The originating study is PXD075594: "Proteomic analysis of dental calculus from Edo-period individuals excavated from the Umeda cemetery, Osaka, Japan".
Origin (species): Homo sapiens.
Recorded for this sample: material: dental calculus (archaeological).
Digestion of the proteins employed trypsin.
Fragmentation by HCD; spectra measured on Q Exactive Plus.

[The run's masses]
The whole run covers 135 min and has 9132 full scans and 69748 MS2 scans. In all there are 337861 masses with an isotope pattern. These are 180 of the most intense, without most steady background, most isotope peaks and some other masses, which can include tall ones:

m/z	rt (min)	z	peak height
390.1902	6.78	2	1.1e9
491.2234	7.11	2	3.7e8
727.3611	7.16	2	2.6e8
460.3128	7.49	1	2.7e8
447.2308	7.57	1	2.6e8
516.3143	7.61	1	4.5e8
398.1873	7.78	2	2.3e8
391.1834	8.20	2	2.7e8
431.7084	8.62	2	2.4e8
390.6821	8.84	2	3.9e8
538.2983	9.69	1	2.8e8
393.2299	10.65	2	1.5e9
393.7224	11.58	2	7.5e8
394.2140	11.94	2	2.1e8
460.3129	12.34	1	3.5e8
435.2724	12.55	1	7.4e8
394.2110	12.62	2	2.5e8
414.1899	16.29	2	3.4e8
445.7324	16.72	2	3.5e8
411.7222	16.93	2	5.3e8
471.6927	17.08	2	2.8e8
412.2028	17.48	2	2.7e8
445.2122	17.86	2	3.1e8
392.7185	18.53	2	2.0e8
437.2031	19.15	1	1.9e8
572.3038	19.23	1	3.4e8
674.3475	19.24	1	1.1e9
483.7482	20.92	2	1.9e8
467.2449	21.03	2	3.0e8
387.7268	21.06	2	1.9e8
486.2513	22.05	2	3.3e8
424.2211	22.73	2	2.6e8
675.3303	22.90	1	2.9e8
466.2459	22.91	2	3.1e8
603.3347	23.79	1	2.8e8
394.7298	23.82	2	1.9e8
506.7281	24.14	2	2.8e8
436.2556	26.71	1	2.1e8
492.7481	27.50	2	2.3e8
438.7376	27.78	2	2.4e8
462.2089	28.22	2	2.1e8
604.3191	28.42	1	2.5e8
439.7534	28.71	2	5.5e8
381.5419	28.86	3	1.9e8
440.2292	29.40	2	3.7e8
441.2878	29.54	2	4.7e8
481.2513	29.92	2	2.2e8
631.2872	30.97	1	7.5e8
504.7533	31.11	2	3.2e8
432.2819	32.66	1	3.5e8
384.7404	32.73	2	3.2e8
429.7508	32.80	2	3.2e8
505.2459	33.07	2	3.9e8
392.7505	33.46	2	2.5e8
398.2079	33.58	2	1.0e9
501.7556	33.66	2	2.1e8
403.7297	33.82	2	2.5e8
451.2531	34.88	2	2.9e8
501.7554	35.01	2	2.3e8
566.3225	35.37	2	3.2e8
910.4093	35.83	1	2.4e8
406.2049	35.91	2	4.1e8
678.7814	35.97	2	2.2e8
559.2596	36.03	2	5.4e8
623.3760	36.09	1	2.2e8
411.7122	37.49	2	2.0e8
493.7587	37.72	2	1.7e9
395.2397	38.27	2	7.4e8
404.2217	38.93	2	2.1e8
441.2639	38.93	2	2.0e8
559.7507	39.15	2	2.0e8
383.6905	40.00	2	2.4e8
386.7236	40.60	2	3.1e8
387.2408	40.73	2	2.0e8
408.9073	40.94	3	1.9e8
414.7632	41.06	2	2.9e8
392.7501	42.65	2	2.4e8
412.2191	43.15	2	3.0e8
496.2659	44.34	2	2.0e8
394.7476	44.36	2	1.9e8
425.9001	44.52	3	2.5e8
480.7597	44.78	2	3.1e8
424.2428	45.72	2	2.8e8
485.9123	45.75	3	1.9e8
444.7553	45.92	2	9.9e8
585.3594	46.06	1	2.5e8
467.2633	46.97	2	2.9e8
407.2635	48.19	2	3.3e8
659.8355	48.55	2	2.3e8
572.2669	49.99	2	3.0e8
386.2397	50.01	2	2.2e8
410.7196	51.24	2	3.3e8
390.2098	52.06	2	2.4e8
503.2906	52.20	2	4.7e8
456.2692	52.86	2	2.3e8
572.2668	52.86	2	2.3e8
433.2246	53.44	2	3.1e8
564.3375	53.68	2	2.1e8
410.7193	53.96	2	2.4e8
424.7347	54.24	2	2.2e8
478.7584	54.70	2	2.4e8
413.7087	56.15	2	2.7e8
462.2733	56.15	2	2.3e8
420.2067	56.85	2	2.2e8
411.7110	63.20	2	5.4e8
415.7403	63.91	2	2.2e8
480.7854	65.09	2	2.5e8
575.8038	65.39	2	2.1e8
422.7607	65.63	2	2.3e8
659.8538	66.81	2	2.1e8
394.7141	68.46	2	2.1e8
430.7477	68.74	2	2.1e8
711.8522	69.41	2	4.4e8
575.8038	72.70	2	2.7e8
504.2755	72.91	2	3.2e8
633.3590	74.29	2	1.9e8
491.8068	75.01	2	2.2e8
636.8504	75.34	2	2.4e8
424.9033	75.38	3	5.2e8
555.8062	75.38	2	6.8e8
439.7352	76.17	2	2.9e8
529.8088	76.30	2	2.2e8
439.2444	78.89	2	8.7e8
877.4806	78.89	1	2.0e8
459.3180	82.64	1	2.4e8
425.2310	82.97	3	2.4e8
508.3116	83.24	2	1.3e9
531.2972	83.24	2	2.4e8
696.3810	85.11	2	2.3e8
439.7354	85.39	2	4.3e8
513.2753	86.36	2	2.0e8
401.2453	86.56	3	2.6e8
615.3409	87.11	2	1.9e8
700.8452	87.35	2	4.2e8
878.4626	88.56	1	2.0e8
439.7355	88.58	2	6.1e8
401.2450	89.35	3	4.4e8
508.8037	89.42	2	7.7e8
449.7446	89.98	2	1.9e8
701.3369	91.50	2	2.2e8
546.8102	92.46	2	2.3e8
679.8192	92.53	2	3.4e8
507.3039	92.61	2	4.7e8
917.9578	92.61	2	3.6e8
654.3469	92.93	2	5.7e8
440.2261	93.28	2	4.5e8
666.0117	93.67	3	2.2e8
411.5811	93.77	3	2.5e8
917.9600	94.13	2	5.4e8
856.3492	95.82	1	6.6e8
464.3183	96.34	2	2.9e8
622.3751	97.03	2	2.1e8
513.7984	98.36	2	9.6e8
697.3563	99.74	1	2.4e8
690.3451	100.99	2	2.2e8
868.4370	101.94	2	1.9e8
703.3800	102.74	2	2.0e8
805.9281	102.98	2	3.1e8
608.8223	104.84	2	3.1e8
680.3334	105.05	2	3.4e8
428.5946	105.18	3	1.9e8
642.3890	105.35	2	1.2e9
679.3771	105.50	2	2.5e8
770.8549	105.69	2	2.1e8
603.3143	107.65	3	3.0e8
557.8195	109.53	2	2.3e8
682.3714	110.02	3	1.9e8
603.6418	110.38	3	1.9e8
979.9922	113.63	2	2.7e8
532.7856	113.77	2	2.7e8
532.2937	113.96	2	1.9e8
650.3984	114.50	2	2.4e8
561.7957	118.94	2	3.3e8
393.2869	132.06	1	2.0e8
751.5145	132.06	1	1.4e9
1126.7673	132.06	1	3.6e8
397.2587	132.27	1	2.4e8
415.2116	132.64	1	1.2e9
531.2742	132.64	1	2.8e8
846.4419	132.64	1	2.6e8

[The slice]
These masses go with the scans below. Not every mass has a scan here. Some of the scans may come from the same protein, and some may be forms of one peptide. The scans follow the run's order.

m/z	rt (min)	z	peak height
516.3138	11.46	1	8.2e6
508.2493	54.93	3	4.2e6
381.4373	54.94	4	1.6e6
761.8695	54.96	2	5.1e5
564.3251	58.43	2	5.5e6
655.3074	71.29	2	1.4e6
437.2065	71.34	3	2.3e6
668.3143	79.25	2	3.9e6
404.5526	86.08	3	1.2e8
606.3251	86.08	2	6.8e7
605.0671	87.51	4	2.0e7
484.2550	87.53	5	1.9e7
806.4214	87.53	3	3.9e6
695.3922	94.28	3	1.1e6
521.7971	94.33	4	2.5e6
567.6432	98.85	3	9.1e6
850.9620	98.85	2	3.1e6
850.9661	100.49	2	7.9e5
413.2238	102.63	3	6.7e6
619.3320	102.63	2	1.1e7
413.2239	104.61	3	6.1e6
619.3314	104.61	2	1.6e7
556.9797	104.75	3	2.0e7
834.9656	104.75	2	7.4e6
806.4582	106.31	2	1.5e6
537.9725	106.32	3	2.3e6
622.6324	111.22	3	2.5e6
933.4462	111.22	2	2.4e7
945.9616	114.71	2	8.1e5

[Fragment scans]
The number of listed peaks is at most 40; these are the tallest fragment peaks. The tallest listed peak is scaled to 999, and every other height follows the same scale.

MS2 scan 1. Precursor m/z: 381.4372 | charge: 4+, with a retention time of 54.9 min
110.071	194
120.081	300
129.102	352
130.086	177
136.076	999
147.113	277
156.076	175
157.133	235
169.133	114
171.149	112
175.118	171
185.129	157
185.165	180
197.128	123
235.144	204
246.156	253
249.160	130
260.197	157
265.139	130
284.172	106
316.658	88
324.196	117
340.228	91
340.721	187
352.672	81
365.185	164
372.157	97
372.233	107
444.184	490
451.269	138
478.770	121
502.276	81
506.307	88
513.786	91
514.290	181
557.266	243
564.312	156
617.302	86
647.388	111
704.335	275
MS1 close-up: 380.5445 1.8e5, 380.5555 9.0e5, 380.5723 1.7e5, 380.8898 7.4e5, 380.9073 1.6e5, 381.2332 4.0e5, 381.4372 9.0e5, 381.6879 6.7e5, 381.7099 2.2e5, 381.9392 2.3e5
Putative peptide: GRDDLYVSDAFHK, secure
From: Antithrombin-III (SERPINC1, P01008)
Fragment matches:
110.071: immonium H
120.081: immonium F
129.102: y1-H2O
130.086: y1-NH3
136.076: immonium Y
147.113: y1
156.076: b3-H2O^2
284.172: y2
352.672: y6^2
444.184: b4
502.276: y4
557.266: b5
617.302: y5
704.335: y6

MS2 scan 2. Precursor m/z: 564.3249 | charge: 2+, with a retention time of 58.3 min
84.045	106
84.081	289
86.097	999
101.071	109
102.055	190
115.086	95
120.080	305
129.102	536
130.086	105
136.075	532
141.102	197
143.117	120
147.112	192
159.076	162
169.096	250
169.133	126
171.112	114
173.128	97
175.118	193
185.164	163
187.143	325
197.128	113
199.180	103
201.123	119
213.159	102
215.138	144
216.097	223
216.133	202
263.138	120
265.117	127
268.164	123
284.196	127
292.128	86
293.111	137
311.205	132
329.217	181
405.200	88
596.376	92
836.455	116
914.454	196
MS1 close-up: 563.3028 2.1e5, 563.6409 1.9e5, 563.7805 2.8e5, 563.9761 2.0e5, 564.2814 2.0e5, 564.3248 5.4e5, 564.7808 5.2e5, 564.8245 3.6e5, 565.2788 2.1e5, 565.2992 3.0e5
Putative peptide: SKLPGIVAEGR(cit), outside chance
From: Antithrombin-III (SERPINC1, P01008), if the peptide is right
Fragment matches:
84.045: immonium E-H2O
84.081: immonium K-NH3
86.097: immonium L/I
102.055: immonium E
159.076: y1-NH3
216.097: y2-NH3
216.133: b2
268.164: internal LPG
284.196: internal IVA
311.205: b3-H2O
329.217: b3
596.376: b6

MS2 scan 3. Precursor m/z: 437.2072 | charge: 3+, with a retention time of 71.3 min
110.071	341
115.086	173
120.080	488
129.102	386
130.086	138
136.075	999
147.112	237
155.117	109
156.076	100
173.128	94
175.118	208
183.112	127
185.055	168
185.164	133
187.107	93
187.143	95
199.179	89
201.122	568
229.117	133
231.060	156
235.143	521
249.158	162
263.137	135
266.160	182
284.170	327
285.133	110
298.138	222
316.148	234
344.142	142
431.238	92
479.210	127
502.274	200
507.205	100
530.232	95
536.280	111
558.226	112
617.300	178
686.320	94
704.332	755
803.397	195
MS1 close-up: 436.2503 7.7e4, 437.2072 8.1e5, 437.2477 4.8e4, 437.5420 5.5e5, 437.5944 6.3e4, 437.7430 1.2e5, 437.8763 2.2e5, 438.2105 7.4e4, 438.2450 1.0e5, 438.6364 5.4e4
Relative to scan 1, this peptide measures about 213.12 Da lighter. The peaks in common include scan 1's y1, y2, y4, y5 and y6. Shifted by that mass: scan 1's b4 to 231.060 (b2 here), b5 to 344.142 (b3 here).
Putative peptide: DDLYVSDAFHK, secure
From: Antithrombin-III (SERPINC1, P01008)
Fragment matches:
110.071: immonium H
120.080: immonium F
129.102: y1-H2O
130.086: y1-NH3
136.075: immonium Y
147.112: y1
187.107: internal VS
201.122: internal DL-CO
229.117: internal DL
231.060: b2
235.143: internal YV-CO
263.137: internal YV
266.160: y2-H2O
284.170: y2
285.133: internal FH
316.148: a3
344.142: b3
431.238: y3
479.210: a4
502.274: y4
507.205: b4
617.300: y5
686.320: y6-H2O
704.332: y6
803.397: y7

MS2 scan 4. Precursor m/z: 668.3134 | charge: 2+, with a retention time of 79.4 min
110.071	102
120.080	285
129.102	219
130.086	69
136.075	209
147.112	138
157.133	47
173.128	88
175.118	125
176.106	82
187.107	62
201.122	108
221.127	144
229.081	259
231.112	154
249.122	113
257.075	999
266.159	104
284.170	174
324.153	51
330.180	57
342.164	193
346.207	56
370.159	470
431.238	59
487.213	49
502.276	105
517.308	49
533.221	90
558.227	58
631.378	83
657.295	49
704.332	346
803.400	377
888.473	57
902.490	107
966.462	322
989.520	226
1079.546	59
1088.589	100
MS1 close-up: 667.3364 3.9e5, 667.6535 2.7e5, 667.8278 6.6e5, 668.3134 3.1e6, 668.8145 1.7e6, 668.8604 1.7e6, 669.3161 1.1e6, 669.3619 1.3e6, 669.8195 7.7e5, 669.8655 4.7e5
Relative to scan 3, the neutral mass is about 26.01 Da heavier. Shared peaks include scan 3's y1, y2, y3, y4, y6 and y7. Moved by the same mass: scan 3's b2 to 257.075, b3 to 370.159, b4 to 533.221.
Putative peptide: (+26)-DDLYVSDAFHK, probable
From: Antithrombin-III (SERPINC1, P01008)
Fragment matches:
110.071: immonium H
120.080: immonium F
129.102: y1-H2O
130.086: y1-NH3
136.075: immonium Y
147.112: y1
187.107: internal VS
229.081: a2
257.075: b2
266.159: y2-H2O
284.170: y2
342.164: a3
370.159: b3
431.238: y3
502.276: y4
533.221: b4
704.332: y6
803.400: y7
966.462: y8
1079.546: y9

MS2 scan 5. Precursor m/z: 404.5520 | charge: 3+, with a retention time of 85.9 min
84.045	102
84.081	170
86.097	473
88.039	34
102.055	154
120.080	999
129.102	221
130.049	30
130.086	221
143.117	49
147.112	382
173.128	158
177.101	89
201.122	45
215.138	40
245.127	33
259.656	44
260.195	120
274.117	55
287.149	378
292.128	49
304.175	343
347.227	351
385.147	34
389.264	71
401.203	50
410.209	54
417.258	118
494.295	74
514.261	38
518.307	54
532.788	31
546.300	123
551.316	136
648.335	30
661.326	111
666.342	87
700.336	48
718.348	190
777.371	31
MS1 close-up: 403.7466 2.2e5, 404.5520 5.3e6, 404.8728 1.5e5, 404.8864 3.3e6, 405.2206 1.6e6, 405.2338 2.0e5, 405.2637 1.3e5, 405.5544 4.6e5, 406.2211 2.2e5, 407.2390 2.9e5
Putative peptide: FRIEDGFSLK, secure
From: Antithrombin-III (SERPINC1, P01008)
Fragment matches:
84.045: immonium E-H2O
84.081: immonium K-NH3
86.097: immonium L/I
88.039: immonium D
102.055: immonium E
120.080: immonium F
129.102: y1-H2O
130.086: y1-NH3
147.112: y1
173.128: internal SL-CO
201.122: internal SL
260.195: y2
274.117: internal GFS-H2O
287.149: b2-NH3
292.128: internal GFS
304.175: b2
347.227: y3
389.264: a3
417.258: b3
494.295: y4
514.261: internal RIED
518.307: a4
532.788: y9^2
546.300: b4
551.316: y5
648.335: y6-H2O
661.326: b5
666.342: y6
700.336: b6-H2O
718.348: b6
777.371: y7-H2O

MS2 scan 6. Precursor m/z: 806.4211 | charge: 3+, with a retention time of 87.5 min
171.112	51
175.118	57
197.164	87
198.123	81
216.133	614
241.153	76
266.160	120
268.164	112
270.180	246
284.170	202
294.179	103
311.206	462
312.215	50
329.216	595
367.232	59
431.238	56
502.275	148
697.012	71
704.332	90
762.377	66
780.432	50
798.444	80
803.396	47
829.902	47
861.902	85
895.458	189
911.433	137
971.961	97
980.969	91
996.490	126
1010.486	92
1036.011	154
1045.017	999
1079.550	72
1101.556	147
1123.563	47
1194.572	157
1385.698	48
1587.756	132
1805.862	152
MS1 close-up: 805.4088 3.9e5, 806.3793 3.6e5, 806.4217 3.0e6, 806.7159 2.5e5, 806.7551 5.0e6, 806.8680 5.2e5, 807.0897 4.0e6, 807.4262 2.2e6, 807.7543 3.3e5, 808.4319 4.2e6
Compared with scan 1, the neutral mass is about 894.52 Da heavier. Recurring here: scan 1's y2, y4 and y6.
Putative peptide: SKLPGIVAEGRDDLYVSDAFHK, secure
From: Antithrombin-III (SERPINC1, P01008)
Fragment matches:
171.112: internal GI
198.123: b2-H2O
216.133: b2
266.160: y2-H2O
268.164: internal LPG
270.180: internal GIV
284.170: y2
311.206: b3-H2O
329.216: b3
367.232: internal PGIV
431.238: y3
502.275: y4
697.012: y19^3
704.332: y6
803.396: y7
861.902: y15^2
911.433: y16^2
996.490: y18^2
1036.011: y19-H2O^2
1045.017: y19^2
1079.550: y9
1101.556: y20^2
1194.572: y10

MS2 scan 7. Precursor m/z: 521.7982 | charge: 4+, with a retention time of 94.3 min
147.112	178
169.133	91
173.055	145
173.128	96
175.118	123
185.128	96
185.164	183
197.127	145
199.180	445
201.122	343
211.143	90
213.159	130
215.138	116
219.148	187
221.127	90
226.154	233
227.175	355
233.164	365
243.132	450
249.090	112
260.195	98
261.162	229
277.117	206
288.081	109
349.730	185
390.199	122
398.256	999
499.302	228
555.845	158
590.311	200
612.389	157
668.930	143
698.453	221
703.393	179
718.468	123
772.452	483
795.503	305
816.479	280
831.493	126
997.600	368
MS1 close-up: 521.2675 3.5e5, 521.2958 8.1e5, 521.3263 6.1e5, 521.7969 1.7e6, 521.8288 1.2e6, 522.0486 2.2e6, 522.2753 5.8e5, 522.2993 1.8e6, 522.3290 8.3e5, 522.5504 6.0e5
Putative peptide: GDDITM(ox)VLILPKPEKSLAK, secure
From: Antithrombin-III (SERPINC1, P01008)
Fragment matches:
147.112: y1
173.055: b2
201.122: y2-NH3
288.081: b3
499.302: y9^2
555.845: y10^2
612.389: y11^2
668.930: y12^2
718.468: y13^2
772.452: y7
997.600: y9

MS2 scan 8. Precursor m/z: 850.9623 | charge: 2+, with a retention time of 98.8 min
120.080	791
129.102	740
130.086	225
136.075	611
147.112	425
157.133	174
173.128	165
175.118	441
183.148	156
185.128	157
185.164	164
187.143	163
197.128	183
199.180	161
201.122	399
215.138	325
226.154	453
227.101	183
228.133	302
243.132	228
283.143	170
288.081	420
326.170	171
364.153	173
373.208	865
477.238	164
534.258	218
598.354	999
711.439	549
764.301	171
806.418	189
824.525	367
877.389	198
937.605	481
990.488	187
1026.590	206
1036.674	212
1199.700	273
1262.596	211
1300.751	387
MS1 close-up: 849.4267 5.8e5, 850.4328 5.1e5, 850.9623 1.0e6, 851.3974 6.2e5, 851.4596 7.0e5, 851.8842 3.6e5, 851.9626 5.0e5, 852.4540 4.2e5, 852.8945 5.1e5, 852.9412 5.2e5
Putative peptide: GDDITM(diox)VLILPKPEK, probable
From: Antithrombin-III (SERPINC1, P01008)
Fragment matches:
129.102: y1-H2O
130.086: y1-NH3
147.112: y1
187.143: internal IT-CO
197.128: internal IT-H2O
215.138: internal IT
226.154: internal PK
227.101: internal PE
288.081: b3
364.153: internal TM(diox)V
373.208: y3
477.238: internal ITM(diox)V
598.354: y5
711.439: y6
764.301: b7
824.525: y7
877.389: b8
937.605: y8
990.488: b9
1036.674: y9
1199.700: y10
1300.751: y11

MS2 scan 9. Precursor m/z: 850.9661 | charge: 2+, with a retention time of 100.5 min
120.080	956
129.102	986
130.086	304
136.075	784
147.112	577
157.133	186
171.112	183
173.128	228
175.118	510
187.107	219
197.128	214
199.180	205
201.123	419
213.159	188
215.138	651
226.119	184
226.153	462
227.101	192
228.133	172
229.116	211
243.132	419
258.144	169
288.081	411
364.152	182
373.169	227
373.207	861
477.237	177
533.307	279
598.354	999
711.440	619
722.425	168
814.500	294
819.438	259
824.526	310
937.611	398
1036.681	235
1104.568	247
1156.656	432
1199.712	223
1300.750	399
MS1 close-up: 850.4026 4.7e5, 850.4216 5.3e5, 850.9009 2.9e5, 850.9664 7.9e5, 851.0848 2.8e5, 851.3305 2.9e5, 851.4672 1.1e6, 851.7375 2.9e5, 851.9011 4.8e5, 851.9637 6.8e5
The same precursor as scan 8, but 2 min later. The peaks in common include that scan's y3, y5, y6, y7, y8, y9, y10 and y11.
Putative peptide: GDDITM(diox)VLILPKPEK, probable
From: Antithrombin-III (SERPINC1, P01008)
Fragment matches:
129.102: y1-H2O
130.086: y1-NH3
147.112: y1
258.144: y2-H2O
288.081: b3
364.152: internal TM(diox)V
373.207: y3
477.237: internal ITM(diox)V
598.354: y5
711.440: y6
824.526: y7
937.611: y8
1036.681: y9
1199.712: y10
1300.750: y11

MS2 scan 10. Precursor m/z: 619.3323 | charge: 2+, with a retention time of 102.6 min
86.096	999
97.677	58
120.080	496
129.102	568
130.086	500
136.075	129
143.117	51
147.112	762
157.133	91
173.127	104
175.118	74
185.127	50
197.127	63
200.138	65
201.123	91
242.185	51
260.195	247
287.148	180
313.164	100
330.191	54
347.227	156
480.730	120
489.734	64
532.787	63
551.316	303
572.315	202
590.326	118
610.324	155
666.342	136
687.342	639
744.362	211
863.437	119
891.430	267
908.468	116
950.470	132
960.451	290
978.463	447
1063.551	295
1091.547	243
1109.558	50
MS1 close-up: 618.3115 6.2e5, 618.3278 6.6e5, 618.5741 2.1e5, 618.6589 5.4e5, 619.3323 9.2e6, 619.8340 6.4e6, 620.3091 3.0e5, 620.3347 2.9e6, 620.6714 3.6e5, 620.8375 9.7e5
Compared with scan 5, this peptide measures about 26.02 Da heavier. Shared peaks include scan 5's y1, y2, y3, y5, y6 and y9^2. Moved by the same mass: scan 5's b2 to 330.191, b4 to 572.315, b5 to 687.342, b6 to 744.362.
Putative peptide: (+26)-FRIEDGFSLK, probable
From: Antithrombin-III (SERPINC1, P01008)
Fragment matches:
86.096: immonium L/I
120.080: immonium F
129.102: y1-H2O
130.086: y1-NH3
147.112: y1
173.127: internal SL-CO
201.123: internal SL
242.185: y2-H2O
260.195: y2
313.164: b2-NH3
330.191: b2
347.227: y3
480.730: b8-H2O^2
489.734: b8^2
532.787: y9^2
551.316: y5
572.315: b4
610.324: p-H2O^2
666.342: y6
687.342: b5
744.362: b6
863.437: a7
891.430: b7
908.468: y8
950.470: a8
960.451: b8-H2O
978.463: b8
1063.551: a9
1091.547: b9

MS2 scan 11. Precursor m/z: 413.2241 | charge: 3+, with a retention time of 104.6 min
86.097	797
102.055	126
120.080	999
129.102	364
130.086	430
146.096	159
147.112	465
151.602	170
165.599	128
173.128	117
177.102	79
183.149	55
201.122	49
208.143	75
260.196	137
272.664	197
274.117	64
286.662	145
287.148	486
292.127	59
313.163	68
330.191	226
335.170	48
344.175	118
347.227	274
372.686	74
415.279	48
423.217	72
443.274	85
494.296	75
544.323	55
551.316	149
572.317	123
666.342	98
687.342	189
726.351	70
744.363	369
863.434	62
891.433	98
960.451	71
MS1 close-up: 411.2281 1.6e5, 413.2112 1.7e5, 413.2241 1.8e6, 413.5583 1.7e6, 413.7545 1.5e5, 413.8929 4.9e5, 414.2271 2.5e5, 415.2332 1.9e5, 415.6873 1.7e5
Same neutral mass as scan 10, at another charge, but 2 min later. Shared peaks include that scan's b5, b6, b7, y1, y2, y3, y5 and y6.
Putative peptide: (+26)-FRIEDGFSLK, probable
From: Antithrombin-III (SERPINC1, P01008)
Fragment matches:
86.097: immonium L/I
102.055: immonium E
120.080: immonium F
129.102: y1-H2O
130.086: y1-NH3
146.096: a1
147.112: y1
165.599: b2^2
173.128: internal SL-CO
201.122: internal SL
260.196: y2
274.117: internal GFS-H2O
286.662: b4^2
292.127: internal GFS
313.163: b2-NH3
330.191: b2
335.170: b5-H2O^2
344.175: b5^2
347.227: y3
372.686: b6^2
415.279: a3
443.274: b3
494.296: y4
544.323: a4
551.316: y5
572.317: b4
666.342: y6
687.342: b5
726.351: b6-H2O
744.363: b6
863.434: a7
891.433: b7
960.451: b8-H2O

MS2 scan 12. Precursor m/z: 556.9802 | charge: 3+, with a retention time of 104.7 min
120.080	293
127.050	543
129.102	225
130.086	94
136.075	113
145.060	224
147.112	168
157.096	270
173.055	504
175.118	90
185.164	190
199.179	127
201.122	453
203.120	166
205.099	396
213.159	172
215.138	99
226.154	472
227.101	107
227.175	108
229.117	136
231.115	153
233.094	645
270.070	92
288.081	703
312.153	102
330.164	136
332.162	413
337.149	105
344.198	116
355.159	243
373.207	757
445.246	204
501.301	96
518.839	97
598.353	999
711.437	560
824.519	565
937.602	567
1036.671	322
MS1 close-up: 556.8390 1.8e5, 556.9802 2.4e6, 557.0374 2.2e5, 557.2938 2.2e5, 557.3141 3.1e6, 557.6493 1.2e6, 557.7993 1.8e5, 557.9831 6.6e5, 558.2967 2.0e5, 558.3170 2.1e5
Relative to scan 8, the neutral mass is about 31.99 Da lighter. Recurring here: scan 8's b3, y1, y3, y5, y6, y7, y8 and y9.
Putative peptide: GDDITMVLILPKPEK, secure
From: Antithrombin-III (SERPINC1, P01008)
Fragment matches:
129.102: y1-H2O
130.086: y1-NH3
145.060: a2
147.112: y1
173.055: b2
185.164: internal VL-CO
199.179: internal LI-CO
201.122: internal DI-CO
203.120: internal MV-CO
205.099: internal TM-CO
213.159: internal VL
215.138: internal IT
226.154: internal PK
227.101: internal PE
227.175: internal LI
229.117: internal DI
231.115: internal MV
233.094: internal TM
270.070: b3-H2O
288.081: b3
312.153: internal DIT-H2O
330.164: internal DIT
332.162: internal TMV
344.198: internal MVL
373.207: y3
445.246: internal ITMV
501.301: y4
518.839: y9^2
598.353: y5
711.437: y6
824.519: y7
937.602: y8
1036.671: y9

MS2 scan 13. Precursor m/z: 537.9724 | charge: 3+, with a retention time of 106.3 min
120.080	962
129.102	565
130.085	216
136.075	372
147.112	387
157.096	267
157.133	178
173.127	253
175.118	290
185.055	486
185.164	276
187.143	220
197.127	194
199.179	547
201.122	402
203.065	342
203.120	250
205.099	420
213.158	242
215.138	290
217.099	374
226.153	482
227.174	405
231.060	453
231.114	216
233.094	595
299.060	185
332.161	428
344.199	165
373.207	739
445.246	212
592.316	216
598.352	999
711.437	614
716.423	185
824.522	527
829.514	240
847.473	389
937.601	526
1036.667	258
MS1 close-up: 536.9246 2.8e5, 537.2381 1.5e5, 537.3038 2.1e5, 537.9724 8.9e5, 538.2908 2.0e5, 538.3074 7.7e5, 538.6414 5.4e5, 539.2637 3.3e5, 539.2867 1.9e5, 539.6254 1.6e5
Relative to scan 12, the neutral mass is about 57.02 Da lighter. Shared peaks include scan 12's y1, y3, y5, y6, y7, y8 and y9. Moved by the same mass: scan 12's b3 to 231.060 (b2 here).
Putative peptide: DDITMVLILPKPEK, secure
From: Antithrombin-III (SERPINC1, P01008)
Fragment matches:
129.102: y1-H2O
130.085: y1-NH3
147.112: y1
203.065: a2
231.060: b2
332.161: internal TMV
344.199: internal MVL
373.207: y3
445.246: internal ITMV
598.352: y5
711.437: y6
824.522: y7
937.601: y8
1036.667: y9

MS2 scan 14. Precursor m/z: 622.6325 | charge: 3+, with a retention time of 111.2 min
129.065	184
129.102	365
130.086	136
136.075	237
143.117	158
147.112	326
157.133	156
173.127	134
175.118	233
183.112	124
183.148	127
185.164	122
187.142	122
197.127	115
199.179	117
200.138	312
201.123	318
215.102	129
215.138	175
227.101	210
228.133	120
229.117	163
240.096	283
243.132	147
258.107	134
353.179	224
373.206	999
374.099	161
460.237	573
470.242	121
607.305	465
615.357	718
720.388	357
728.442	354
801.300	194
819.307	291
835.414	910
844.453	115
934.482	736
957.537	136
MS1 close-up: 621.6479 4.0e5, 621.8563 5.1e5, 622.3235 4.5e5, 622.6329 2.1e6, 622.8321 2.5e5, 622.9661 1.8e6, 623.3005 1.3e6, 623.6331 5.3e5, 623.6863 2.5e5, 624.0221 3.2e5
Putative peptide: EQLQ(deam)DM(ox)GLVDLFSPEK, probable
From: Antithrombin-III (SERPINC1, P01008)
Fragment matches:
129.102: y1-H2O
130.086: y1-NH3
147.112: y1
201.123: internal DL-CO
215.102: internal VD
215.138: internal LQ(deam)-CO
227.101: internal PE
229.117: internal DL
240.096: b2-H2O
243.132: internal LQ(deam)
258.107: b2
353.179: b3-H2O
373.206: y3
460.237: y4
607.305: y5
720.388: y6
801.300: b7-H2O
819.307: b7
835.414: y7
934.482: y8

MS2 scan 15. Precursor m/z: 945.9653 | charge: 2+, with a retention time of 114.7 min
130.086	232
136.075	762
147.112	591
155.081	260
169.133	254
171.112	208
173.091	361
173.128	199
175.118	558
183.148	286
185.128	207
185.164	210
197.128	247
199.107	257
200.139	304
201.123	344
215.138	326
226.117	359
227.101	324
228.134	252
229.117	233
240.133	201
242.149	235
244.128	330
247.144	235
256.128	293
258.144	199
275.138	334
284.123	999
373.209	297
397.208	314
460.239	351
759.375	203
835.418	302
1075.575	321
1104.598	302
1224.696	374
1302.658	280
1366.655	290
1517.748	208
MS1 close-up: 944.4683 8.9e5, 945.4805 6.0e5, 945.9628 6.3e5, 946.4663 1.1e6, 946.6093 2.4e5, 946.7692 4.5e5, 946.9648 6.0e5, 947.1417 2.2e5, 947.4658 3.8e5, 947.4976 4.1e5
Relative to scan 14, this peptide measures about 25.04 Da heavier. The peaks in common include scan 14's y1, y3, y4 and y7.
Putative peptide: (+26)-EQLQDM(ox)GLVDLFSPEK, probable
From: Antithrombin-III (SERPINC1, P01008)
Fragment matches:
130.086: y1-NH3
147.112: y1
256.128: a2
258.144: y2-H2O
284.123: b2
373.209: y3
397.208: b3
460.239: y4
835.418: y7
1104.598: y10
1302.658: y12-CH4SO
1366.655: y12

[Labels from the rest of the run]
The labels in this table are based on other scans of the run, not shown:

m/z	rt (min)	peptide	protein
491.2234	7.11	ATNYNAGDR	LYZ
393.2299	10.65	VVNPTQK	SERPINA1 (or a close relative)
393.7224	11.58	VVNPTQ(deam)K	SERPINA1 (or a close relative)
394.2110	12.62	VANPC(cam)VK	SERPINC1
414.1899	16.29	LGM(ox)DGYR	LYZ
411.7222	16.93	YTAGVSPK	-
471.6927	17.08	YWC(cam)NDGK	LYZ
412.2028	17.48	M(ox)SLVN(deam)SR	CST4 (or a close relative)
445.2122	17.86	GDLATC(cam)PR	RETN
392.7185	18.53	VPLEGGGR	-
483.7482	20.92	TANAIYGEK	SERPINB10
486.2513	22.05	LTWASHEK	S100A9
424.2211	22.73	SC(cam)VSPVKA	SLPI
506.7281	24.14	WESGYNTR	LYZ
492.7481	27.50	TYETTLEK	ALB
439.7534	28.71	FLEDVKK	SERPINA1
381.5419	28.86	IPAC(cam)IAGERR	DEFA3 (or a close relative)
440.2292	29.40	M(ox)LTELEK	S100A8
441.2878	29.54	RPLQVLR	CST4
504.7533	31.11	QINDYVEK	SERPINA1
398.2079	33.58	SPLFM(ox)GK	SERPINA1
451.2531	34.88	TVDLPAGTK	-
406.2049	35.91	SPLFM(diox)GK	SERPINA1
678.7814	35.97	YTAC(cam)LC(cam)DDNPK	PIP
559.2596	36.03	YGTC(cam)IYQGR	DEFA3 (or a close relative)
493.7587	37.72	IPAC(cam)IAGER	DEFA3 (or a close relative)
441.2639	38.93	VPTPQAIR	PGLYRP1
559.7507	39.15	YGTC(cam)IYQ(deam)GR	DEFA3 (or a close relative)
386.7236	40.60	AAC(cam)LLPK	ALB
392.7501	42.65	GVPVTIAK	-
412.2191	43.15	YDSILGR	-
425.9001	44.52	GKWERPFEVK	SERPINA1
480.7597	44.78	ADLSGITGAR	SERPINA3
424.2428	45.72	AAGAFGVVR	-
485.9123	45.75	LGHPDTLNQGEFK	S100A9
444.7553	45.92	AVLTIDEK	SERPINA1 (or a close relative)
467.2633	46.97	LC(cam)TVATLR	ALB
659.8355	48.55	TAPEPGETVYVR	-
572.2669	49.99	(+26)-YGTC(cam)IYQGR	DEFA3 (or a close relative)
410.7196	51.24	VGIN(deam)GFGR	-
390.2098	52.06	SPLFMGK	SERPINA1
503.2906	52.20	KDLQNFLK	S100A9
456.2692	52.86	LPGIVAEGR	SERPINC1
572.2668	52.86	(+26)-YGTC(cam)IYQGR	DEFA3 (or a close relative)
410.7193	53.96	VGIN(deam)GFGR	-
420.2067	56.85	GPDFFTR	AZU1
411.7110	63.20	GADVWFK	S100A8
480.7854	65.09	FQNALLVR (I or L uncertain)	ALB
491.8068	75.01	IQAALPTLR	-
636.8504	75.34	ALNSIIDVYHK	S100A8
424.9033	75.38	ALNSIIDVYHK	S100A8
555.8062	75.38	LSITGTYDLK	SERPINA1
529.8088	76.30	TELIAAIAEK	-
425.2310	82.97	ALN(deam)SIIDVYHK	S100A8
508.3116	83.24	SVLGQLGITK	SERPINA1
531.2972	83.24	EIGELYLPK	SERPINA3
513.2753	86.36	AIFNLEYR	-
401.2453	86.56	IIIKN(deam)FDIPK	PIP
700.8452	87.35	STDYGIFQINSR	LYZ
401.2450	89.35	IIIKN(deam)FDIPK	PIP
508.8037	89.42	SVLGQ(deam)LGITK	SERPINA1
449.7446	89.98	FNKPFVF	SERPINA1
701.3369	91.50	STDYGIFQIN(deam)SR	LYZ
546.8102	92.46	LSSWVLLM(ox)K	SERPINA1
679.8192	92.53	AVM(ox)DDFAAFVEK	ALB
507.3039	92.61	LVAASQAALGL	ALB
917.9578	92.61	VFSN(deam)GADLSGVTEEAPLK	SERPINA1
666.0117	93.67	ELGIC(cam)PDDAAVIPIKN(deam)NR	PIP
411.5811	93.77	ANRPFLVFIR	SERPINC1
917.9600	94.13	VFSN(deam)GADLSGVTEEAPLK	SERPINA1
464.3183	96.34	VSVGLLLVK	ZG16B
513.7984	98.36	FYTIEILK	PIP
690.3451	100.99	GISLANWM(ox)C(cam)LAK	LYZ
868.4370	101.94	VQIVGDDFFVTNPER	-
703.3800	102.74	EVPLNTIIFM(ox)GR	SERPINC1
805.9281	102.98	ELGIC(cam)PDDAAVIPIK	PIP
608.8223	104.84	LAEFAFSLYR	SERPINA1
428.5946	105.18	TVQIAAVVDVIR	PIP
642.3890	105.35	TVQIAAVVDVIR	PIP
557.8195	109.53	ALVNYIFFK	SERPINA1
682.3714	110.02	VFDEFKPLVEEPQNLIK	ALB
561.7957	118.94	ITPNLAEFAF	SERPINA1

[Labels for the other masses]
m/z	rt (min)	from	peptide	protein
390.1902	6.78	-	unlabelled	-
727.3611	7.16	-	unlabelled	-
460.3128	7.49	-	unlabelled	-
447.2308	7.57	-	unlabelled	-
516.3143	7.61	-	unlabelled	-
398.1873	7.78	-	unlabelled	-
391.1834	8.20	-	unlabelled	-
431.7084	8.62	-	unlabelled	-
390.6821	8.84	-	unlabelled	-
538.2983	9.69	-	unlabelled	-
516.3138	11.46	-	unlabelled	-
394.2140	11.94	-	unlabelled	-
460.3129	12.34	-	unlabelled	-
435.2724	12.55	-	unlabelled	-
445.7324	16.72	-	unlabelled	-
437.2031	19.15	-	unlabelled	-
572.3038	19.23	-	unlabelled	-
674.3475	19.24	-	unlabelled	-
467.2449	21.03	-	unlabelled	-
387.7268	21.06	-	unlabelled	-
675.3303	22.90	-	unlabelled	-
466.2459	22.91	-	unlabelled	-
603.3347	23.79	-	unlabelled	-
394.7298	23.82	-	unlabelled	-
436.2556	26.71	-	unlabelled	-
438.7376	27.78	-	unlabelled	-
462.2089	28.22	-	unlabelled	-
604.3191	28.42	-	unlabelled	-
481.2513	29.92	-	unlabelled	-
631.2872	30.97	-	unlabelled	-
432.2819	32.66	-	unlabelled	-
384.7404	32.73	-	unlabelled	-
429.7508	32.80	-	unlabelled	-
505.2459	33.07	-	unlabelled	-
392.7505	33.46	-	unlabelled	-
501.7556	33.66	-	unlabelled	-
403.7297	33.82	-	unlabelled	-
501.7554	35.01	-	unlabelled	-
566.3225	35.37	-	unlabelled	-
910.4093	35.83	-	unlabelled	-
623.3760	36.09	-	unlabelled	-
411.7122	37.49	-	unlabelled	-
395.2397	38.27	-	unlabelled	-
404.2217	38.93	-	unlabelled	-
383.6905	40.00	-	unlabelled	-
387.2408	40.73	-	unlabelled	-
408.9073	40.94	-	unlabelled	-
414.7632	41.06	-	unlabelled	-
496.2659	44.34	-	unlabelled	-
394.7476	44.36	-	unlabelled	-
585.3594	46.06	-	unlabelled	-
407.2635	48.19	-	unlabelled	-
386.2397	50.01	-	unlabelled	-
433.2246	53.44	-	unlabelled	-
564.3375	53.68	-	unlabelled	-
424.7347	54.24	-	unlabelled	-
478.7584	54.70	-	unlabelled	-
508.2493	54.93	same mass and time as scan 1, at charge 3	GRDDLYVSDAFHK	SERPINC1
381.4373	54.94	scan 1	GRDDLYVSDAFHK	SERPINC1
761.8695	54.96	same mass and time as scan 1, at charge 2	GRDDLYVSDAFHK	SERPINC1
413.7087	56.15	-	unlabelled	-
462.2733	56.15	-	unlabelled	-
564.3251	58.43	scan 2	SKLPGIVAEGR(cit) (only a guess)	SERPINC1, if the peptide is right
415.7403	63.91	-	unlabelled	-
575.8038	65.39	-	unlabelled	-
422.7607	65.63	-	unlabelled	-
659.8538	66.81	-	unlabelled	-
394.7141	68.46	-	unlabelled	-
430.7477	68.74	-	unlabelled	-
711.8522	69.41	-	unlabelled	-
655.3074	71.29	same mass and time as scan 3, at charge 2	DDLYVSDAFHK	SERPINC1
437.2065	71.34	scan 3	DDLYVSDAFHK	SERPINC1
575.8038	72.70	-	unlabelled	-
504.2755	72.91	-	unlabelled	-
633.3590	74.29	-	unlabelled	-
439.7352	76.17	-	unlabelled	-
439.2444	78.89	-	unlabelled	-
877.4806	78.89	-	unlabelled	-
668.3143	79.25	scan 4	(+26)-DDLYVSDAFHK	SERPINC1
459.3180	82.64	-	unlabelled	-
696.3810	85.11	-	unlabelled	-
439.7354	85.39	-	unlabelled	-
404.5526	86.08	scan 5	FRIEDGFSLK	SERPINC1
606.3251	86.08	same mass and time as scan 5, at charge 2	FRIEDGFSLK	SERPINC1
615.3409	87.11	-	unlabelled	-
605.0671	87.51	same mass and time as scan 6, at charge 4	SKLPGIVAEGRDDLYVSDAFHK	SERPINC1
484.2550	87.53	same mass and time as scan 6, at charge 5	SKLPGIVAEGRDDLYVSDAFHK	SERPINC1
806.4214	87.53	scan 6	SKLPGIVAEGRDDLYVSDAFHK	SERPINC1
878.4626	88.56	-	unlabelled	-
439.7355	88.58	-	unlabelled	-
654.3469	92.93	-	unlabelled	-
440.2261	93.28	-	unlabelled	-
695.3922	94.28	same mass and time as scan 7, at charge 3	GDDITM(ox)VLILPKPEKSLAK	SERPINC1
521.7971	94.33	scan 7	GDDITM(ox)VLILPKPEKSLAK	SERPINC1
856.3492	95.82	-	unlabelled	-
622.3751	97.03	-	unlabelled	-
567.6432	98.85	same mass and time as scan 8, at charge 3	GDDITM(diox)VLILPKPEK	SERPINC1
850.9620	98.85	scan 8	GDDITM(diox)VLILPKPEK	SERPINC1
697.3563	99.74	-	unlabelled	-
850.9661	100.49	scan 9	GDDITM(diox)VLILPKPEK	SERPINC1
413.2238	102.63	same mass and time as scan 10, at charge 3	(+26)-FRIEDGFSLK	SERPINC1
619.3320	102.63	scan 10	(+26)-FRIEDGFSLK	SERPINC1
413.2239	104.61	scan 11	(+26)-FRIEDGFSLK	SERPINC1
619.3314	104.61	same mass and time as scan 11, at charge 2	(+26)-FRIEDGFSLK	SERPINC1
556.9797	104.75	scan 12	GDDITMVLILPKPEK	SERPINC1
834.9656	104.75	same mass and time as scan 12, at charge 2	GDDITMVLILPKPEK	SERPINC1
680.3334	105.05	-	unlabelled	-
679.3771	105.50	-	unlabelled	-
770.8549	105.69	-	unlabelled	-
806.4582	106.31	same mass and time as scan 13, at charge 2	DDITMVLILPKPEK	SERPINC1
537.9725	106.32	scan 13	DDITMVLILPKPEK	SERPINC1
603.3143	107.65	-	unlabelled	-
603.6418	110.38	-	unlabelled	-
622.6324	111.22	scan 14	EQLQ(deam)DM(ox)GLVDLFSPEK	SERPINC1
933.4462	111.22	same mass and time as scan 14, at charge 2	EQLQ(deam)DM(ox)GLVDLFSPEK	SERPINC1
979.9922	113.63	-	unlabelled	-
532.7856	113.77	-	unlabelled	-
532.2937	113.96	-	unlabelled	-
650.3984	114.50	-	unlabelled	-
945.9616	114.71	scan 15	(+26)-EQLQDM(ox)GLVDLFSPEK	SERPINC1
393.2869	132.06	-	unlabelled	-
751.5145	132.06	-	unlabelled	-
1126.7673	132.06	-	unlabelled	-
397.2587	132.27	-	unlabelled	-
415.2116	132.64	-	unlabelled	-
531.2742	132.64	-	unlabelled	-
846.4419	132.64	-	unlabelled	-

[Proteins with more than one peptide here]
- Scans 1, 3, 4, 5, 6, 7, 8, 9, 10, 11, 12, 13, 14 and 15: 8 peptides of Antithrombin-III (SERPINC1, P01008). These scans cover residues 308-326 and 355-402 of its 464 residues. Scan 2 may belong here too.